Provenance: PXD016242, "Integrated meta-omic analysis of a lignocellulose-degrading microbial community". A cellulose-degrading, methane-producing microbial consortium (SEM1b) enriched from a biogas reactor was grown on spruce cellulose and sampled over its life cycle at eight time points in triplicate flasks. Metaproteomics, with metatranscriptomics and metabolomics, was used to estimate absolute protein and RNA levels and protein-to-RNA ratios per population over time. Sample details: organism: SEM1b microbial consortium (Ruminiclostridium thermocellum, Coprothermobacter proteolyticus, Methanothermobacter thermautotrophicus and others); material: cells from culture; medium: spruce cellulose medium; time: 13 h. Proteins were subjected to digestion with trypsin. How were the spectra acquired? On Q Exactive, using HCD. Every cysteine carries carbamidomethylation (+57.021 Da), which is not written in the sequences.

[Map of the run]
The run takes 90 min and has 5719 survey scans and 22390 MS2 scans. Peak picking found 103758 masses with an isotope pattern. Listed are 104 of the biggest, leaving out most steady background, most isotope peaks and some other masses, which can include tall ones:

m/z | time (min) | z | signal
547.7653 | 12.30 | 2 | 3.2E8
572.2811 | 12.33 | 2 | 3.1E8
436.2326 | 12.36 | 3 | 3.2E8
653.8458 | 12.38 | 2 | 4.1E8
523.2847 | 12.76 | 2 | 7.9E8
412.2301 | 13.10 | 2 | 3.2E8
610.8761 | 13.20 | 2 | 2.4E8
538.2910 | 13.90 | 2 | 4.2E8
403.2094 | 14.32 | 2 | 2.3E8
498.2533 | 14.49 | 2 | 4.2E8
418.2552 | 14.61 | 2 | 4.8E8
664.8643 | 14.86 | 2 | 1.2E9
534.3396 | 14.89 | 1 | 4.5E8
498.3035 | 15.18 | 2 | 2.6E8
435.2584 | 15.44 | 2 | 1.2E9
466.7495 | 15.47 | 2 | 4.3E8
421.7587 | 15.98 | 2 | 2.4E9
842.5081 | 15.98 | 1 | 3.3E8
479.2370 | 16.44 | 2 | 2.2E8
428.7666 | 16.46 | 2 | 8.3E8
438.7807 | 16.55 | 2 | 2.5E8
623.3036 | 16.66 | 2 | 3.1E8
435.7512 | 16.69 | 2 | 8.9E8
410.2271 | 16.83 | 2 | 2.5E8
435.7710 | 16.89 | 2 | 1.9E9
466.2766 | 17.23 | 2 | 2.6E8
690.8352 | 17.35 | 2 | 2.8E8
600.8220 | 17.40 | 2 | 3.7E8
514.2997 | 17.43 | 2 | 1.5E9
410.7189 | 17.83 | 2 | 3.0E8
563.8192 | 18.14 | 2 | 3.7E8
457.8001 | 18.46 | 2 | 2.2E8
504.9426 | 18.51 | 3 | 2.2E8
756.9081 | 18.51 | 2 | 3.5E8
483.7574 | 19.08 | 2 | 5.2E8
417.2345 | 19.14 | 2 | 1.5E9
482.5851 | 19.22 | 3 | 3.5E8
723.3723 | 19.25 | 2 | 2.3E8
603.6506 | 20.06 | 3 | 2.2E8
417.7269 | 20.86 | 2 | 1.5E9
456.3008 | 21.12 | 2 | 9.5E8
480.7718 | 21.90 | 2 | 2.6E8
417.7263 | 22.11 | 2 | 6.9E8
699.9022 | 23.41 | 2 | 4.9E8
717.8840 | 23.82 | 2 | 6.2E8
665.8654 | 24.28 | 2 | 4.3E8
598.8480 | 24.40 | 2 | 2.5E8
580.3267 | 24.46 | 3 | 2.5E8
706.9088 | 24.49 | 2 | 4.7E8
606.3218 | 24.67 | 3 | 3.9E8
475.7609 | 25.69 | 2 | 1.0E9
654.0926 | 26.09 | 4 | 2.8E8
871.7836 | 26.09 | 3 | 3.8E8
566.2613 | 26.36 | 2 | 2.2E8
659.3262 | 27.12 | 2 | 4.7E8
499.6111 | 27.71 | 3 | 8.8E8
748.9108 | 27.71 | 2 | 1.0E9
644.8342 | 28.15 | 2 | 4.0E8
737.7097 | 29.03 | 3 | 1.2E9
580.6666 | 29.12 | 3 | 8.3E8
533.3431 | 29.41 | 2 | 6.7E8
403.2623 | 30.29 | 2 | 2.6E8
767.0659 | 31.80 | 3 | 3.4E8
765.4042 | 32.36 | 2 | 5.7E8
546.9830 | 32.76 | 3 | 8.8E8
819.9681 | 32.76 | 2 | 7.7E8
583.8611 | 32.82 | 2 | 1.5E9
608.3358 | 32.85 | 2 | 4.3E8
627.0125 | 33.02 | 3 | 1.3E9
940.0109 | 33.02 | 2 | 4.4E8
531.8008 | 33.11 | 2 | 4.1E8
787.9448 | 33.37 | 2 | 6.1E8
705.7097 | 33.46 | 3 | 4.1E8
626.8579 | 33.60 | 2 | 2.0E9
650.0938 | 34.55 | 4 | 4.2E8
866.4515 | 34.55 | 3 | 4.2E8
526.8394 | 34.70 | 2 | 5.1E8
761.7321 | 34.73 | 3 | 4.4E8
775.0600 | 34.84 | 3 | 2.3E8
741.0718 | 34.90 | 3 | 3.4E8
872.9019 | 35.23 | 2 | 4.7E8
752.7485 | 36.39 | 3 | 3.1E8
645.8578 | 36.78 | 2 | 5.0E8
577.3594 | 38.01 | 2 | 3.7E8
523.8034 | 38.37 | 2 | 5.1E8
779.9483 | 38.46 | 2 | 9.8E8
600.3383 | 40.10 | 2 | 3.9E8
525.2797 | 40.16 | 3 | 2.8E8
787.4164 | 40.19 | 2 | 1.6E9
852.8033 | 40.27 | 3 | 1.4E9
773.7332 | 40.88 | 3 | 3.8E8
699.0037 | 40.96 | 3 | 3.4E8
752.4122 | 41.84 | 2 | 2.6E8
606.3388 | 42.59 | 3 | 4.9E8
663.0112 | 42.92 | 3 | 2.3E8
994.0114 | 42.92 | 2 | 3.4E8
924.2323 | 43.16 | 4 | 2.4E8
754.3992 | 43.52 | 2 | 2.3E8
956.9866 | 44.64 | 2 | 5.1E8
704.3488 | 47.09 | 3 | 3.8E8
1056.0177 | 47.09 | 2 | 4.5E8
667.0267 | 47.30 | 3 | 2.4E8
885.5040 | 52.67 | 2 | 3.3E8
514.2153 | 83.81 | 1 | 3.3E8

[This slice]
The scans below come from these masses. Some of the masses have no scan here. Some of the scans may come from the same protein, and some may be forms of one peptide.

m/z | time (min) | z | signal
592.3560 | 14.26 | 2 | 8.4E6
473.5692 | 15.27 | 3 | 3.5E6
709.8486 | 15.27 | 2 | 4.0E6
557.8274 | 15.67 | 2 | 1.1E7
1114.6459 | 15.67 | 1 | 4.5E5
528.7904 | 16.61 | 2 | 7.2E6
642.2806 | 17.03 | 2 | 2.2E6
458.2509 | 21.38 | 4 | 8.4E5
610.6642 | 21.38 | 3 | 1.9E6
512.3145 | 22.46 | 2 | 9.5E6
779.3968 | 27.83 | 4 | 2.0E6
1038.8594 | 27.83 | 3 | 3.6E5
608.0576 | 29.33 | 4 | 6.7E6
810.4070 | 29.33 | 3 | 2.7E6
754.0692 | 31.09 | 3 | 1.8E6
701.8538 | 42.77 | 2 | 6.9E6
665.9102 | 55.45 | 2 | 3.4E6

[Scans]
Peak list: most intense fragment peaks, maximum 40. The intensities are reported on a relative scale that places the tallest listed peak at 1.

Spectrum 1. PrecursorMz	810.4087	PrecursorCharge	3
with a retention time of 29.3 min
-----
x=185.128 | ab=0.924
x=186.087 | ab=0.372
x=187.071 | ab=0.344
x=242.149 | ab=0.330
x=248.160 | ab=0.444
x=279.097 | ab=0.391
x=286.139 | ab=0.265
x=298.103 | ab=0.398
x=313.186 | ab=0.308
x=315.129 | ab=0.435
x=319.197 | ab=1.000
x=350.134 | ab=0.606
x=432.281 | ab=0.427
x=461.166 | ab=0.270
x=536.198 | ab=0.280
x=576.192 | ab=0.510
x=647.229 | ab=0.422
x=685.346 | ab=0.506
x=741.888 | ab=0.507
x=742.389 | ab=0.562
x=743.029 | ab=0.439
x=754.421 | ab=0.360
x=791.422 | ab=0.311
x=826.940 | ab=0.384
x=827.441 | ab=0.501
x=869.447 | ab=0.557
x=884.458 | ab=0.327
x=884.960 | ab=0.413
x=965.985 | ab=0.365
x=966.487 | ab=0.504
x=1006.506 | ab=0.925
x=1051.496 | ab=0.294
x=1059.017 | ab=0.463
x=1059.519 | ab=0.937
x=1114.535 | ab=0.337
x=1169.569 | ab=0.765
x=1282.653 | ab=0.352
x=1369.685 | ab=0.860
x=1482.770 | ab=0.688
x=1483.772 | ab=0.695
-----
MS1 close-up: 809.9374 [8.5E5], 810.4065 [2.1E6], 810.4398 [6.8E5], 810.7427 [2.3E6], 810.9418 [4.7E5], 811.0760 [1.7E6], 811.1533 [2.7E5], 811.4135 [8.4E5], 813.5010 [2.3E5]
Possible sequences:
1. ALQGEYDAVLSLYHDQGHIATK, 99%
Explained peaks: {"y3": 319.197, "y19^2 isotope": 1059.519, "y9": 1006.506, "b2": 185.128, "y12": 1369.685, "y10": 1169.569, "y13 isotope": 1483.772, "y13": 1482.770, "GEY internal": 350.134, "y13^2 isotope": 742.389, "y8": 869.447, "y13^2": 741.888, "y12^2": 685.346, "y17^2 isotope": 966.487, "y15^2 isotope": 827.441, "y19^2": 1059.017, "y2": 248.160, "QGE internal": 315.129, "y4": 432.281, "y16^2 isotope": 884.960, "YD internal": 279.097, "y15^2": 826.940, "QG internal": 186.087, "y17^2": 965.985, "y7": 754.421, "y11": 1282.653, "GE internal": 187.071, "y20-NH3^2": 1114.535, "LQ internal": 242.149, "y16^2": 884.458, "y14^2": 791.422, "b3": 313.186, "DAV internal": 286.139}

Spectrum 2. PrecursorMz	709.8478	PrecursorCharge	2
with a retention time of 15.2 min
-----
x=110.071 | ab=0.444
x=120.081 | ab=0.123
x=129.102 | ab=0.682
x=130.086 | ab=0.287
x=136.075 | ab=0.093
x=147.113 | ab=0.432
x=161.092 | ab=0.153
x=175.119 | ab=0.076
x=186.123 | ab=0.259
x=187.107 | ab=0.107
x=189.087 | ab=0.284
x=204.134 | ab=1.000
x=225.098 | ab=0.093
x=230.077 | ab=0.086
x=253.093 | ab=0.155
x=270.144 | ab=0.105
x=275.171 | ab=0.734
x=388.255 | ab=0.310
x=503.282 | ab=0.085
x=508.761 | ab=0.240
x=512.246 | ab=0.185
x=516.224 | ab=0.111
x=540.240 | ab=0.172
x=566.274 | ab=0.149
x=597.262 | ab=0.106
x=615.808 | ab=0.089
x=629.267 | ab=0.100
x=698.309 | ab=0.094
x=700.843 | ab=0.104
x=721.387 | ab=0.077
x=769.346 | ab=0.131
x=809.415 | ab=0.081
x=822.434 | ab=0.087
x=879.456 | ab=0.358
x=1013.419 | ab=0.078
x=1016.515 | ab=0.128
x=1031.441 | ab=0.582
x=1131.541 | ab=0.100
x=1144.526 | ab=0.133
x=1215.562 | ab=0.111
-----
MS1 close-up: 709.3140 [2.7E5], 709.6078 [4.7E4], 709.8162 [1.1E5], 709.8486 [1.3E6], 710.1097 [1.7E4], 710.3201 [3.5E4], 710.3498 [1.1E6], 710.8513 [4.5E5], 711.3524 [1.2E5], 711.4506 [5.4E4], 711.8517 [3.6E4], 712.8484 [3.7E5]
Possible sequences:
1. TSVDHGTAFDIAGK, 99%
Explained peaks: {"y2": 204.134, "y3": 275.171, "y1-H2O": 129.102, "b10": 1031.441, "imm. H": 110.071, "y1": 147.113, "y9": 879.456, "y4": 388.255, "y1-NH3": 130.086, "b2": 189.087, "y2-H2O": 186.123, "y10^2": 508.761, "a5": 512.246, "b5": 540.240, "DH internal": 253.093, "a2": 161.092, "y11^2": 566.274, "b11": 1144.526, "b8": 769.346, "y10": 1016.515, "imm. F": 120.081, "b12": 1215.562, "b10^2": 516.224, "y2-NH3": 187.107, "b6": 597.262, "b3-H2O": 270.144, "parent-H2O^2": 700.843, "y11": 1131.541, "b7": 698.309, "DH-CO internal": 225.098, "y12^2": 615.808, "y8": 822.434, "y5": 503.282, "y7": 721.387}

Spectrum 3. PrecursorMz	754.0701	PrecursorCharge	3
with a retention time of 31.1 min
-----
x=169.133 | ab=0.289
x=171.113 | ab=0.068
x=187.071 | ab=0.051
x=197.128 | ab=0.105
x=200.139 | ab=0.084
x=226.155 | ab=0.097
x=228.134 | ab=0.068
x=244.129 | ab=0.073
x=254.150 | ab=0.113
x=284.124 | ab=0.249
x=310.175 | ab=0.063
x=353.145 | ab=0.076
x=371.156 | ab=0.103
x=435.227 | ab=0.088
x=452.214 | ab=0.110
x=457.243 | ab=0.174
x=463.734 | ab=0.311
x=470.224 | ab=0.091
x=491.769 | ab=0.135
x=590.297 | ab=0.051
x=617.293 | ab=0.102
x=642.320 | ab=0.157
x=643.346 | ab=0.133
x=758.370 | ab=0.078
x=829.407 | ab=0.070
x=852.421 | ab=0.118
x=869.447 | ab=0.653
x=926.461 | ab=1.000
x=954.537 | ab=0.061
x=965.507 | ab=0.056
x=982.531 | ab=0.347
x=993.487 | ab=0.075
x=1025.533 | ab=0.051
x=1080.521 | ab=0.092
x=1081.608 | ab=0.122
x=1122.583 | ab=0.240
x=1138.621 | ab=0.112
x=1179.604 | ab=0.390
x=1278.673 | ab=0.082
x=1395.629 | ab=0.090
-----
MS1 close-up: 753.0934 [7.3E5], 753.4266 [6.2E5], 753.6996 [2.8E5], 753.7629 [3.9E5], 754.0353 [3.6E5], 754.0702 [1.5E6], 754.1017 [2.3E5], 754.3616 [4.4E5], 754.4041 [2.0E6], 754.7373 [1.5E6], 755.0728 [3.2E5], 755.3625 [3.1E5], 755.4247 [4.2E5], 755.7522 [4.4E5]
Possible sequences: no confident match

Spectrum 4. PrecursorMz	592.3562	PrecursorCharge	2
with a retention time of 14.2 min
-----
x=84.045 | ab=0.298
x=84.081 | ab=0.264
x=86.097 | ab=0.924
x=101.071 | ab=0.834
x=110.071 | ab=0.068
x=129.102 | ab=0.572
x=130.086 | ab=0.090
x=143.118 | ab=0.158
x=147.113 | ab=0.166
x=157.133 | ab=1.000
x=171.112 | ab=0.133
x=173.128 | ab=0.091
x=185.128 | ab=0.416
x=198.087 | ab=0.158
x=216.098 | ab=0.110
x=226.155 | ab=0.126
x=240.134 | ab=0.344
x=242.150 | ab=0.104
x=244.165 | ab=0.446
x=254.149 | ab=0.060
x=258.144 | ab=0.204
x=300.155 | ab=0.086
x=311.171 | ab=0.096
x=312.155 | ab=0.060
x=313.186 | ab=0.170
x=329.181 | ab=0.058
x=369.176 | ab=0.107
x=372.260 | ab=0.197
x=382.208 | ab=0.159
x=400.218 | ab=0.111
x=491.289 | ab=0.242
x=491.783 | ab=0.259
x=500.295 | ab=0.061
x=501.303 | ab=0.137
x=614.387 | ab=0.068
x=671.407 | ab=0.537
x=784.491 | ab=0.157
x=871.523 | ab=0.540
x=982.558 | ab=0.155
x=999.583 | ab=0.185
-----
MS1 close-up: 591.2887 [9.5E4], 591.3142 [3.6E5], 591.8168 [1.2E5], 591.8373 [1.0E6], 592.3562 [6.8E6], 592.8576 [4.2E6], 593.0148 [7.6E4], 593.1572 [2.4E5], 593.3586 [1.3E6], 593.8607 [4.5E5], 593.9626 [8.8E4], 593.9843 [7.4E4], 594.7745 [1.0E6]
Possible sequences:
1. ALQSLGIEKPK, 99%
Explained peaks: {"a2": 157.133, "imm. L/I": 86.097, "imm. Q": 101.071, "y1-H2O": 129.102, "y8": 871.523, "y6": 671.407, "y2": 244.165, "b2": 185.128, "EK-H2O internal": 240.134, "imm. E-H2O": 84.045, "imm. K-NH3": 84.081, "y9-NH3^2": 491.783, "y9-H2O^2": 491.289, "EK internal": 258.144, "y3": 372.260, "y9": 999.583, "b3": 313.186, "y1": 147.113, "b4-H2O": 382.208, "QS-H2O internal": 198.087, "LG-CO internal": 143.118, "y7": 784.491, "y9-NH3": 982.558, "y4": 501.303, "LG internal": 171.112, "y2-H2O": 226.155, "b4": 400.218, "QS internal": 216.098, "LQ internal": 242.150, "LQS-H2O internal": 311.171, "y1-NH3": 130.086, "GIE internal": 300.155, "y5": 614.387, "y9^2": 500.295, "LQS internal": 329.181}

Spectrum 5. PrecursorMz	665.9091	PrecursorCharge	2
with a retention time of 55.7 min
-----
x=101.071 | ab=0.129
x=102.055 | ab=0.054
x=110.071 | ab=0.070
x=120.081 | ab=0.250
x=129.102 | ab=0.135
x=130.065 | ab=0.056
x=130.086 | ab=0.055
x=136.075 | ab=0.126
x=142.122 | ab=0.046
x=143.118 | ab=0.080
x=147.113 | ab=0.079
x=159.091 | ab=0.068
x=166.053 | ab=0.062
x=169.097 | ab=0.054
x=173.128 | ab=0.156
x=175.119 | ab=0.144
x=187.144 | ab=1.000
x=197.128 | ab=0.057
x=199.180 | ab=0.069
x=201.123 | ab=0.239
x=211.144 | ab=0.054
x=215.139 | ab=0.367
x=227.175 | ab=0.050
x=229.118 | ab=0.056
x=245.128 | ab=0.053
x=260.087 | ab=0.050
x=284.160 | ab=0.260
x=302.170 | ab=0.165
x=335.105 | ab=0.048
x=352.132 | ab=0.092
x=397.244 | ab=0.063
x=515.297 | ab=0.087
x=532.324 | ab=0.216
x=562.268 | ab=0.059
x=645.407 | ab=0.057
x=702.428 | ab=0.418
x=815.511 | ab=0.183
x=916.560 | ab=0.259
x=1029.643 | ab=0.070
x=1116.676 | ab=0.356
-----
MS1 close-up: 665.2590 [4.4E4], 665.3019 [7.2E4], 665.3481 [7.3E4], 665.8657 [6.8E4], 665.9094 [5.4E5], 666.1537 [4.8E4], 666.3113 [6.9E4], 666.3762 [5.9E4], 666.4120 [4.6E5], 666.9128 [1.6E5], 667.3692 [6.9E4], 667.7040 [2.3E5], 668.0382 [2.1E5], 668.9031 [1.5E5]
Possible sequences:
1. TISLTLGLPFLR, 99%
Explained peaks: {"a2": 187.144, "y6": 702.428, "b2": 215.139, "y10": 1116.676, "b3-H2O": 284.160, "y8": 916.560, "imm. F": 120.081, "IS internal": 201.123, "y4": 532.324, "y7": 815.511, "b3": 302.170, "IS-CO internal": 173.128, "y1": 175.119, "y4-NH3": 515.297, "y9": 1029.643, "b4-H2O": 397.244, "b2-H2O": 197.128, "y5": 645.407, "LP internal": 211.144, "PF internal": 245.128}

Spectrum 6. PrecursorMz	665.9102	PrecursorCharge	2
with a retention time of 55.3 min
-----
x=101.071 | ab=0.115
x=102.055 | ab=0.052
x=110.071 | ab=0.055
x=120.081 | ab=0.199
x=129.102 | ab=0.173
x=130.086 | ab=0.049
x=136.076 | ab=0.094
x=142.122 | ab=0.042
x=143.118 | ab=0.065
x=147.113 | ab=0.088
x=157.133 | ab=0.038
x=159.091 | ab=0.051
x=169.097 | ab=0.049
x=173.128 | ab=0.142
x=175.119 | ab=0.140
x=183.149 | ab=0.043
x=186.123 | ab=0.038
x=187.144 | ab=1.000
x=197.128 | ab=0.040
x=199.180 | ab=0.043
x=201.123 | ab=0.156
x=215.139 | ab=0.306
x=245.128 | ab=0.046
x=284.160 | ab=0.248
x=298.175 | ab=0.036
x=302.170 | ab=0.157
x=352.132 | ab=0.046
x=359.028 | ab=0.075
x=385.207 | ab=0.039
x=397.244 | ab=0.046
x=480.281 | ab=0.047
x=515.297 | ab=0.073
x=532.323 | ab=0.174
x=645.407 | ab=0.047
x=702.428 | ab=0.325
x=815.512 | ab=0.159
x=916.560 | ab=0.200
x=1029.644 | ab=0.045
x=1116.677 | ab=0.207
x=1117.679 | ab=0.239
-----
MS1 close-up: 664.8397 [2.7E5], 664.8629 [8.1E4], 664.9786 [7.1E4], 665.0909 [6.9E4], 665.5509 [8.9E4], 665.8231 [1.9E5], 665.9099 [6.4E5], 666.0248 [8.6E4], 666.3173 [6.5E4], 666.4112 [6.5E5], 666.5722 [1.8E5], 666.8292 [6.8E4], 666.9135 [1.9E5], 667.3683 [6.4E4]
Same precursor as scan 5 and at about the same time. Shared peaks include that scan's y1, y4, y5, y6, y7, y8, y9 and y10.
Possible sequences:
1. TISLTLGLPFLR, 99%
Explained peaks: {"a2": 187.144, "y6": 702.428, "b2": 215.139, "b3-H2O": 284.160, "y10 isotope": 1117.679, "y10": 1116.677, "y8": 916.560, "imm. F": 120.081, "y4": 532.323, "y7": 815.512, "b3": 302.170, "IS internal": 201.123, "IS-CO internal": 173.128, "y1": 175.119, "y4-NH3": 515.297, "y5": 645.407, "PF internal": 245.128, "b4-H2O": 397.244, "y9": 1029.644, "b2-H2O": 197.128}

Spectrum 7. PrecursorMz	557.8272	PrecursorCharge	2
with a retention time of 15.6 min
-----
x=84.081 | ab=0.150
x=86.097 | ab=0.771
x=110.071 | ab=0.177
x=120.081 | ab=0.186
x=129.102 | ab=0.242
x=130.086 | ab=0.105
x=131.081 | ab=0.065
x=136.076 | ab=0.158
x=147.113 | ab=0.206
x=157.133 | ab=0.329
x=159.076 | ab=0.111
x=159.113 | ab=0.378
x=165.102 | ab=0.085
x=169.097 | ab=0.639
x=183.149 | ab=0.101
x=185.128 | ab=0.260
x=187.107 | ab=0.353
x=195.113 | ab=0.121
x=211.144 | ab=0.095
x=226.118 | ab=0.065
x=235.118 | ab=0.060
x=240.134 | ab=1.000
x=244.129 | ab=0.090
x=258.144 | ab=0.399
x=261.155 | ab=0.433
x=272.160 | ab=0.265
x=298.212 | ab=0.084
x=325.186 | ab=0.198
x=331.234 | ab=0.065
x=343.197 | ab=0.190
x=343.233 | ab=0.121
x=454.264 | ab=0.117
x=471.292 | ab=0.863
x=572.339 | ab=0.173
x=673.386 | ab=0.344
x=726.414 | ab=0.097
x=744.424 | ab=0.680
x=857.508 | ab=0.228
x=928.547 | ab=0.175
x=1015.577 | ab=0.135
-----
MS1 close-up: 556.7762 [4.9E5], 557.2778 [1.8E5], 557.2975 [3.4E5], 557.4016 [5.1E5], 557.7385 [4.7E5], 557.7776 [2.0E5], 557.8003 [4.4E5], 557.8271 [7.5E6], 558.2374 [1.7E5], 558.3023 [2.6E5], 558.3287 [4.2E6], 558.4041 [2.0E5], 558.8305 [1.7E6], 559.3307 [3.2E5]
Possible sequences:
1. VSALATTPINK, 99%
Explained peaks: {"b3-H2O": 240.134, "y4": 471.292, "imm. L/I": 86.097, "y7": 744.424, "b2-H2O": 169.097, "y2": 261.155, "b3": 258.144, "a2": 159.113, "b2": 187.107, "y6": 673.386, "AL-CO internal": 157.133, "SAL internal": 272.160, "AL internal": 185.128, "y1-H2O": 129.102, "y8": 857.508, "y1": 147.113, "PIN internal": 325.186, "SALA internal": 343.197, "y9": 928.547, "y5": 572.339, "imm. K-NH3": 84.081, "y10": 1015.577, "y4-NH3": 454.264, "SA internal": 159.076, "y1-NH3": 130.086, "PI-CO internal": 183.149, "y7-H2O": 726.414, "PI internal": 211.144, "y2-NH3": 244.129, "SA-CO internal": 131.081}

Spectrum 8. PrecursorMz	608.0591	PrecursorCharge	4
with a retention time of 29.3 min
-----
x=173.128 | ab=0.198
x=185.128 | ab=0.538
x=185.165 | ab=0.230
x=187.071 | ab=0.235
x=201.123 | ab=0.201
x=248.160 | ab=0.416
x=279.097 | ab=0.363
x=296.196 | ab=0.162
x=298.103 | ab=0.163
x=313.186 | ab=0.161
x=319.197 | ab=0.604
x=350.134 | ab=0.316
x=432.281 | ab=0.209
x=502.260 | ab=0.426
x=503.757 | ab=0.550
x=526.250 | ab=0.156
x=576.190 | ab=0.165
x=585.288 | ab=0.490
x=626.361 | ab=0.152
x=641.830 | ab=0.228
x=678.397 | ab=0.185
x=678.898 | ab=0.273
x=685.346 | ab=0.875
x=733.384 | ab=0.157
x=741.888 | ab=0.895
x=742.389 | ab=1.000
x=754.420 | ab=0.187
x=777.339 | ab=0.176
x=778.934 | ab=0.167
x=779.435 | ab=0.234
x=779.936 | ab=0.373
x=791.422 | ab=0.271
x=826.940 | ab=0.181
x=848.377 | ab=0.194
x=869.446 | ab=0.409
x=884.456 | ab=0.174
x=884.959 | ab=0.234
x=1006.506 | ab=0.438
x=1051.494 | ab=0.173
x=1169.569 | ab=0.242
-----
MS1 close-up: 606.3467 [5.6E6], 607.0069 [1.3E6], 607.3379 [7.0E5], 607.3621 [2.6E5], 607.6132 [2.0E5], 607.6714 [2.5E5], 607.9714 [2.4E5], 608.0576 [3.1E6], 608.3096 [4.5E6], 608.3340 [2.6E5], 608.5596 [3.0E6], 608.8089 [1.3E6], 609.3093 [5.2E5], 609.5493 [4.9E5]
The same neutral mass as scan 1, at another charge and at about the same time. Recurring here: scan 1's y8, y9, y10, y12^2, y13^2, y14^2, y15^2 and y16^2.
Possible sequences:
1. ALQGEYDAVLSLYHDQGHIATK, 99%
Explained peaks: {"y13^2 isotope": 742.389, "y13^2": 741.888, "y12^2": 685.346, "y3": 319.197, "y9^2": 503.757, "b2": 185.128, "y10^2": 585.288, "y9": 1006.506, "y2": 248.160, "y8": 869.446, "YD internal": 279.097, "GEY internal": 350.134, "y14^2": 791.422, "y10": 1169.569, "GE internal": 187.071, "y16^2 isotope": 884.959, "y11^2": 641.830, "y4": 432.281, "LS internal": 201.123, "LS-CO internal": 173.128, "b8": 848.377, "y7": 754.420, "y15^2": 826.940, "b7": 777.339, "y16^2": 884.456, "b3": 313.186, "y6": 626.361}

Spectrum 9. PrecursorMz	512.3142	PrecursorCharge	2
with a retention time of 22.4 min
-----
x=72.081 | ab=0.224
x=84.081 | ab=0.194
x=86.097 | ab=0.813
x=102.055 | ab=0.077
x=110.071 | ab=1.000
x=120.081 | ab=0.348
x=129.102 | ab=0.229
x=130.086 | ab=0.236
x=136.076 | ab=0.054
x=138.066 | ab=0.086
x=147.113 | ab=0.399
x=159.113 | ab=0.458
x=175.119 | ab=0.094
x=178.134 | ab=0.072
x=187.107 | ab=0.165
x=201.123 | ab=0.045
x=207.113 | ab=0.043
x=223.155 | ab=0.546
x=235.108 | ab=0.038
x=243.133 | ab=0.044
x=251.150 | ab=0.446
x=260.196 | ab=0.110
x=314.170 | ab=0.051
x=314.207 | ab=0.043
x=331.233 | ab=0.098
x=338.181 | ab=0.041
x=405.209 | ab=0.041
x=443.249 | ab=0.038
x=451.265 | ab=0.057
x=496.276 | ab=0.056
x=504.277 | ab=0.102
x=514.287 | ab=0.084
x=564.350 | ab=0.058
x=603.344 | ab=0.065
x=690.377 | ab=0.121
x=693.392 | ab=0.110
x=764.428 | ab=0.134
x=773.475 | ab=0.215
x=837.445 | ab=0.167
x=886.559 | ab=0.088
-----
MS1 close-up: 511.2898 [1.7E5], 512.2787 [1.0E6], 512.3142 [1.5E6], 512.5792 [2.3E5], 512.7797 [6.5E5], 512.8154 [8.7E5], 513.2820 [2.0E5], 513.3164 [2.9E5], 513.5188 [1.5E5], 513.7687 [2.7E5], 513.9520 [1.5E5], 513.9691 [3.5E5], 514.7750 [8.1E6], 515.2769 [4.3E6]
Possible sequences:
1. HLSLLEAIK, 99%
Explained peaks: {"imm. H": 110.071, "imm. L/I": 86.097, "a2": 223.155, "b2": 251.150, "y1": 147.113, "y1-NH3": 130.086, "y1-H2O": 129.102, "y7": 773.475, "imm. K-NH3": 84.081, "b7": 764.428, "y2": 260.196, "b6": 693.392, "y3": 331.233, "y8": 886.559, "imm. E": 102.055, "b5": 564.350, "b4": 451.265, "LEA internal": 314.170, "LS internal": 201.123, "LE internal": 243.133, "y3-NH3": 314.207, "b3": 338.181, "y4-NH3": 443.249}

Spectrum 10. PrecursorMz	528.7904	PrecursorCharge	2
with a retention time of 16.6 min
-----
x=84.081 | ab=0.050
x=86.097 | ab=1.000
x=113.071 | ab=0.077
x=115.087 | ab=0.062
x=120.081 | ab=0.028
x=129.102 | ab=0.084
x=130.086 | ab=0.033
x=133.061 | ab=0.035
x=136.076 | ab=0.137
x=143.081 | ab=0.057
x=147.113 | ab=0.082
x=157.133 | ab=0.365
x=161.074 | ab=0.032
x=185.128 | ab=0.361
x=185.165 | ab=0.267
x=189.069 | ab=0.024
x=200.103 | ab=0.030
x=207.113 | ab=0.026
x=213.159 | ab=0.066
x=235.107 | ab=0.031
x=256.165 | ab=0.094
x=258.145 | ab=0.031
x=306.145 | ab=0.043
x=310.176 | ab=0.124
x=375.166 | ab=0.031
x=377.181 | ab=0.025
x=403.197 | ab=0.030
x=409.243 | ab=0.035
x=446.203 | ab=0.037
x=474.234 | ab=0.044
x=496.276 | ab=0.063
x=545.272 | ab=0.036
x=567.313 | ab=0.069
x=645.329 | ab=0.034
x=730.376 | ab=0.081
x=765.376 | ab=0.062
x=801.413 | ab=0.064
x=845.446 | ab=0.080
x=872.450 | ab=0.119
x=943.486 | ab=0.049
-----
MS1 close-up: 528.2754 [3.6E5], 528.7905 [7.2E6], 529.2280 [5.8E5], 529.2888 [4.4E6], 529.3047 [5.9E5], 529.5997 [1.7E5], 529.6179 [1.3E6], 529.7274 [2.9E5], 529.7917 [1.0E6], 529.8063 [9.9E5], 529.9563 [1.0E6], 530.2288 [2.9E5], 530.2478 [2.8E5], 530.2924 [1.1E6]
Possible sequences:
1. LAAAYASVYK, 99%
Explained peaks: {"imm. L/I": 86.097, "a2": 157.133, "b2": 185.128, "imm. Y": 136.076, "y2": 310.176, "y8": 872.450, "b3": 256.165, "y1-H2O": 129.102, "y1": 147.113, "y6": 730.376, "y5": 567.313, "y7": 801.413, "y4": 496.276, "AA-CO internal": 115.087, "AA internal": 143.081, "imm. K-NH3": 84.081, "y9": 943.486, "AAY internal": 306.145, "y3": 409.243, "y1-NH3": 130.086, "ASV internal": 258.145, "AY internal": 235.107, "AY-CO internal": 207.113, "AAAY internal": 377.181}

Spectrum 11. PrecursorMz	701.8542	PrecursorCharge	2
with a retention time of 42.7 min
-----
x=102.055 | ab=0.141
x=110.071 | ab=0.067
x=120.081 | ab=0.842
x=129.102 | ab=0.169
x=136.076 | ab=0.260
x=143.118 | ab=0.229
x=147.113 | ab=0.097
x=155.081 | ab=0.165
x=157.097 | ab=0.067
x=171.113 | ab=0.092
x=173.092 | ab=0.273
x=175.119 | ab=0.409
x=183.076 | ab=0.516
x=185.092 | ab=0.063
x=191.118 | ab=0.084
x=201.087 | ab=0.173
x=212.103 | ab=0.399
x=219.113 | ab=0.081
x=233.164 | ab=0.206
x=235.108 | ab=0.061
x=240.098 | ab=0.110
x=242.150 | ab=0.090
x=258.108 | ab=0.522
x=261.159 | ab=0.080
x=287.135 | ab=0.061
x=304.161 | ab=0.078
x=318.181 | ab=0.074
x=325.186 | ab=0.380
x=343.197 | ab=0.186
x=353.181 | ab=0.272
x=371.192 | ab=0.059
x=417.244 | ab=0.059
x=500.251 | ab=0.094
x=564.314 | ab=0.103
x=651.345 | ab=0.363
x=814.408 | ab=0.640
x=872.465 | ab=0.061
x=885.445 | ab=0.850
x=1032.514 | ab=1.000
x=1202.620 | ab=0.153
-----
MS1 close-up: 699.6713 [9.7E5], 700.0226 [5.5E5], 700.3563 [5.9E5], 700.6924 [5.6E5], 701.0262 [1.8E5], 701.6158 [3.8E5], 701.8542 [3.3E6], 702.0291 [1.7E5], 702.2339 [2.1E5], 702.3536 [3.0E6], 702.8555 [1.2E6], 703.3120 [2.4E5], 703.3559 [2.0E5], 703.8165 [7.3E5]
Possible sequences:
1. EAGLFAYSFIER, 99%
Explained peaks: {"y8": 1032.514, "y7": 885.445, "imm. F": 120.081, "y6": 814.408, "b3": 258.108, "b2-H2O": 183.076, "y1": 175.119, "y5": 651.345, "a2": 173.092, "b4-H2O": 353.181, "imm. Y": 136.076, "GL-CO internal": 143.118, "LF-CO internal": 233.164, "a4": 343.197, "b2": 201.087, "y10": 1202.620, "a1": 102.055, "b3-H2O": 240.098, "y4": 564.314, "b5-H2O": 500.251, "GL internal": 171.113, "AGL internal": 242.150, "FA-CO internal": 191.118, "FA internal": 219.113, "LF internal": 261.159, "y2": 304.161, "GLF internal": 318.181, "AY internal": 235.108, "y2-NH3": 287.135, "y3": 417.244, "b4": 371.192}

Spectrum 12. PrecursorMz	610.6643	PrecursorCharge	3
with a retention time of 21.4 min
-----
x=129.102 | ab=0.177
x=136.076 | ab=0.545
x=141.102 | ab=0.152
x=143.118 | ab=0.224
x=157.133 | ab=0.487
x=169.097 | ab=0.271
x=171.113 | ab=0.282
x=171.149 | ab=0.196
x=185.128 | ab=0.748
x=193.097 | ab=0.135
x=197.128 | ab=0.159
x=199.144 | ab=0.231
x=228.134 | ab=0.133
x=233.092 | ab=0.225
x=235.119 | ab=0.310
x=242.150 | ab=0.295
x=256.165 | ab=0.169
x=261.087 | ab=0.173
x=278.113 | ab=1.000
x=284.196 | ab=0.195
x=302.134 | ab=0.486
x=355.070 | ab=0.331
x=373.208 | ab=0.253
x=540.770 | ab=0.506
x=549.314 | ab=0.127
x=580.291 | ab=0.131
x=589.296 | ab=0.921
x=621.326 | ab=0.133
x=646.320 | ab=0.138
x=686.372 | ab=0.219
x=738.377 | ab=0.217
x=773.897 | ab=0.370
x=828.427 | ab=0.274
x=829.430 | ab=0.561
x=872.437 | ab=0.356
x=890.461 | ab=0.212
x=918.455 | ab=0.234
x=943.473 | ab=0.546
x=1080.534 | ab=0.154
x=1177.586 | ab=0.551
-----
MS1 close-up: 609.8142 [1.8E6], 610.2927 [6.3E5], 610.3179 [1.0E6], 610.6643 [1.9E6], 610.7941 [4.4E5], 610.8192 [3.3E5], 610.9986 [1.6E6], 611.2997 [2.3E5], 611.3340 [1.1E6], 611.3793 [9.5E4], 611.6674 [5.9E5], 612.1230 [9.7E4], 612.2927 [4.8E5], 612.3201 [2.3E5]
Possible sequences:
1. LAVAALNPHAGEHGLFGR, 99%
Explained peaks: {"y11^2": 589.296, "b2": 185.128, "y11": 1177.586, "y9": 943.473, "y10^2": 540.770, "a2": 157.133, "y15^2": 773.897, "y8": 872.437, "PH internal": 235.119, "AVA internal": 242.150, "AV internal": 171.113, "AV-CO internal": 143.118, "y6": 686.372, "y14^2": 738.377, "b3": 284.196, "AAL internal": 256.165, "y10": 1080.534, "y12^2": 646.320, "LN internal": 228.134, "y11-H2O^2": 580.291, "y5": 549.314}

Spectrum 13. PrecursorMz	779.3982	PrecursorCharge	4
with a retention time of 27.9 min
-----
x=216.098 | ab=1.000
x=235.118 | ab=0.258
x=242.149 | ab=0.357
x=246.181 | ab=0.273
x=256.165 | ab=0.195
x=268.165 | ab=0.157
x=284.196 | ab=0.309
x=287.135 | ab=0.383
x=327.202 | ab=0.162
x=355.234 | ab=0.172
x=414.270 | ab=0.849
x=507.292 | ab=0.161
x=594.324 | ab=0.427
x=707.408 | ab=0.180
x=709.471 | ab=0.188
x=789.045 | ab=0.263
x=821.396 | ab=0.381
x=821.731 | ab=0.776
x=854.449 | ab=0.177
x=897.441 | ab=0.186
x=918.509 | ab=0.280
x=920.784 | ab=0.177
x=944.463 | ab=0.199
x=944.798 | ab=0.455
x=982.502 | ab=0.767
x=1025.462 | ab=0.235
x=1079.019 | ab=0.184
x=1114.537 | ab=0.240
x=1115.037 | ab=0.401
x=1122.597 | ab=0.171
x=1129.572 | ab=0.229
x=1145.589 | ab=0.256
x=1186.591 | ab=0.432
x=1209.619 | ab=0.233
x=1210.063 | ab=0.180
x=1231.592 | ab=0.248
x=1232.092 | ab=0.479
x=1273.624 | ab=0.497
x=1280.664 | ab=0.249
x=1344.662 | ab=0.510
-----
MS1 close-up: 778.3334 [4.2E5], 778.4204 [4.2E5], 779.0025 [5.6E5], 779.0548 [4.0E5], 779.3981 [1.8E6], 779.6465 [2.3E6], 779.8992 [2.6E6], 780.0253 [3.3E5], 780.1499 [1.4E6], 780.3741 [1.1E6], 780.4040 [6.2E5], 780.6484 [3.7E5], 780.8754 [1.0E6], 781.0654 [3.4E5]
Possible sequences:
1. LAVAALNPHAGEHGLFGREEMEEIEPAVK, 90%
Explained peaks: {"y4": 414.270, "y22^3 isotope": 821.731, "y22^2 isotope": 1232.092, "y26^3 isotope": 944.798, "y20^2 isotope": 1115.037, "y22^3": 821.396, "AVA internal": 242.149, "b3": 284.196, "y2": 246.181, "y21^3": 789.045, "y22^2": 1231.592, "y20^2": 1114.537, "y26^3": 944.463, "AAL internal": 256.165, "y19^2": 1079.019, "y25^3": 920.784, "b4": 355.234, "PAV internal": 268.165}
Probably co-isolated: SQASGFGAM(ox)ISFNVK/2 at m/z 780.38, with b2 216.098, b3 287.135, y4 507.292, y5 594.324, y6 707.408, y9 982.502, y10 1129.572, y11 1186.591, y12 1273.624, y13 1344.662

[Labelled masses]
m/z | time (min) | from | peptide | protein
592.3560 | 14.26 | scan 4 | ALQSLGIEKPK | pdxA
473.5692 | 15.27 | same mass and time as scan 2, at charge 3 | TSVDHGTAFDIAGK | pdxA
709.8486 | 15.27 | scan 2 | TSVDHGTAFDIAGK | pdxA
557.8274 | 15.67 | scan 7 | VSALATTPINK | pdxA
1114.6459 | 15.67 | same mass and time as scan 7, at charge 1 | VSALATTPINK | pdxA
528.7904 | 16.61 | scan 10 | LAAAYASVYK | pdxA
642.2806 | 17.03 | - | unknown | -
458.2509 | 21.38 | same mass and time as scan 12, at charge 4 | LAVAALNPHAGEHGLFGR | pdxA
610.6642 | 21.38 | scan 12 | LAVAALNPHAGEHGLFGR | pdxA
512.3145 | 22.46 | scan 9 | HLSLLEAIK | pdxA
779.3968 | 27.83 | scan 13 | LAVAALNPHAGEHGLFGREEMEEIEPAVK | pdxA
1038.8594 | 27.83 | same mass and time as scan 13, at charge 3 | LAVAALNPHAGEHGLFGREEMEEIEPAVK | pdxA
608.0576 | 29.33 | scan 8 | ALQGEYDAVLSLYHDQGHIATK | pdxA
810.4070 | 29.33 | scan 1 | ALQGEYDAVLSLYHDQGHIATK | pdxA
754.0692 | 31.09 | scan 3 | unknown | -
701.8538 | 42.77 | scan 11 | EAGLFAYSFIER | pdxA
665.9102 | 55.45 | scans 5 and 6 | TISLTLGLPFLR | pdxA

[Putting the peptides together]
- Scans 1, 2, 4, 5, 6, 7, 8, 9, 10, 11, 12 and 13: 10 peptides of 4-hydroxythreonine-4-phosphate dehydrogenase (pdxA, B5Y706, Coprothermobacter proteolyticus). These scans cover residues 94-105, 115-125, 168-176, 193-232, 254-275, 282-307 and 321-330 of its 337 residues.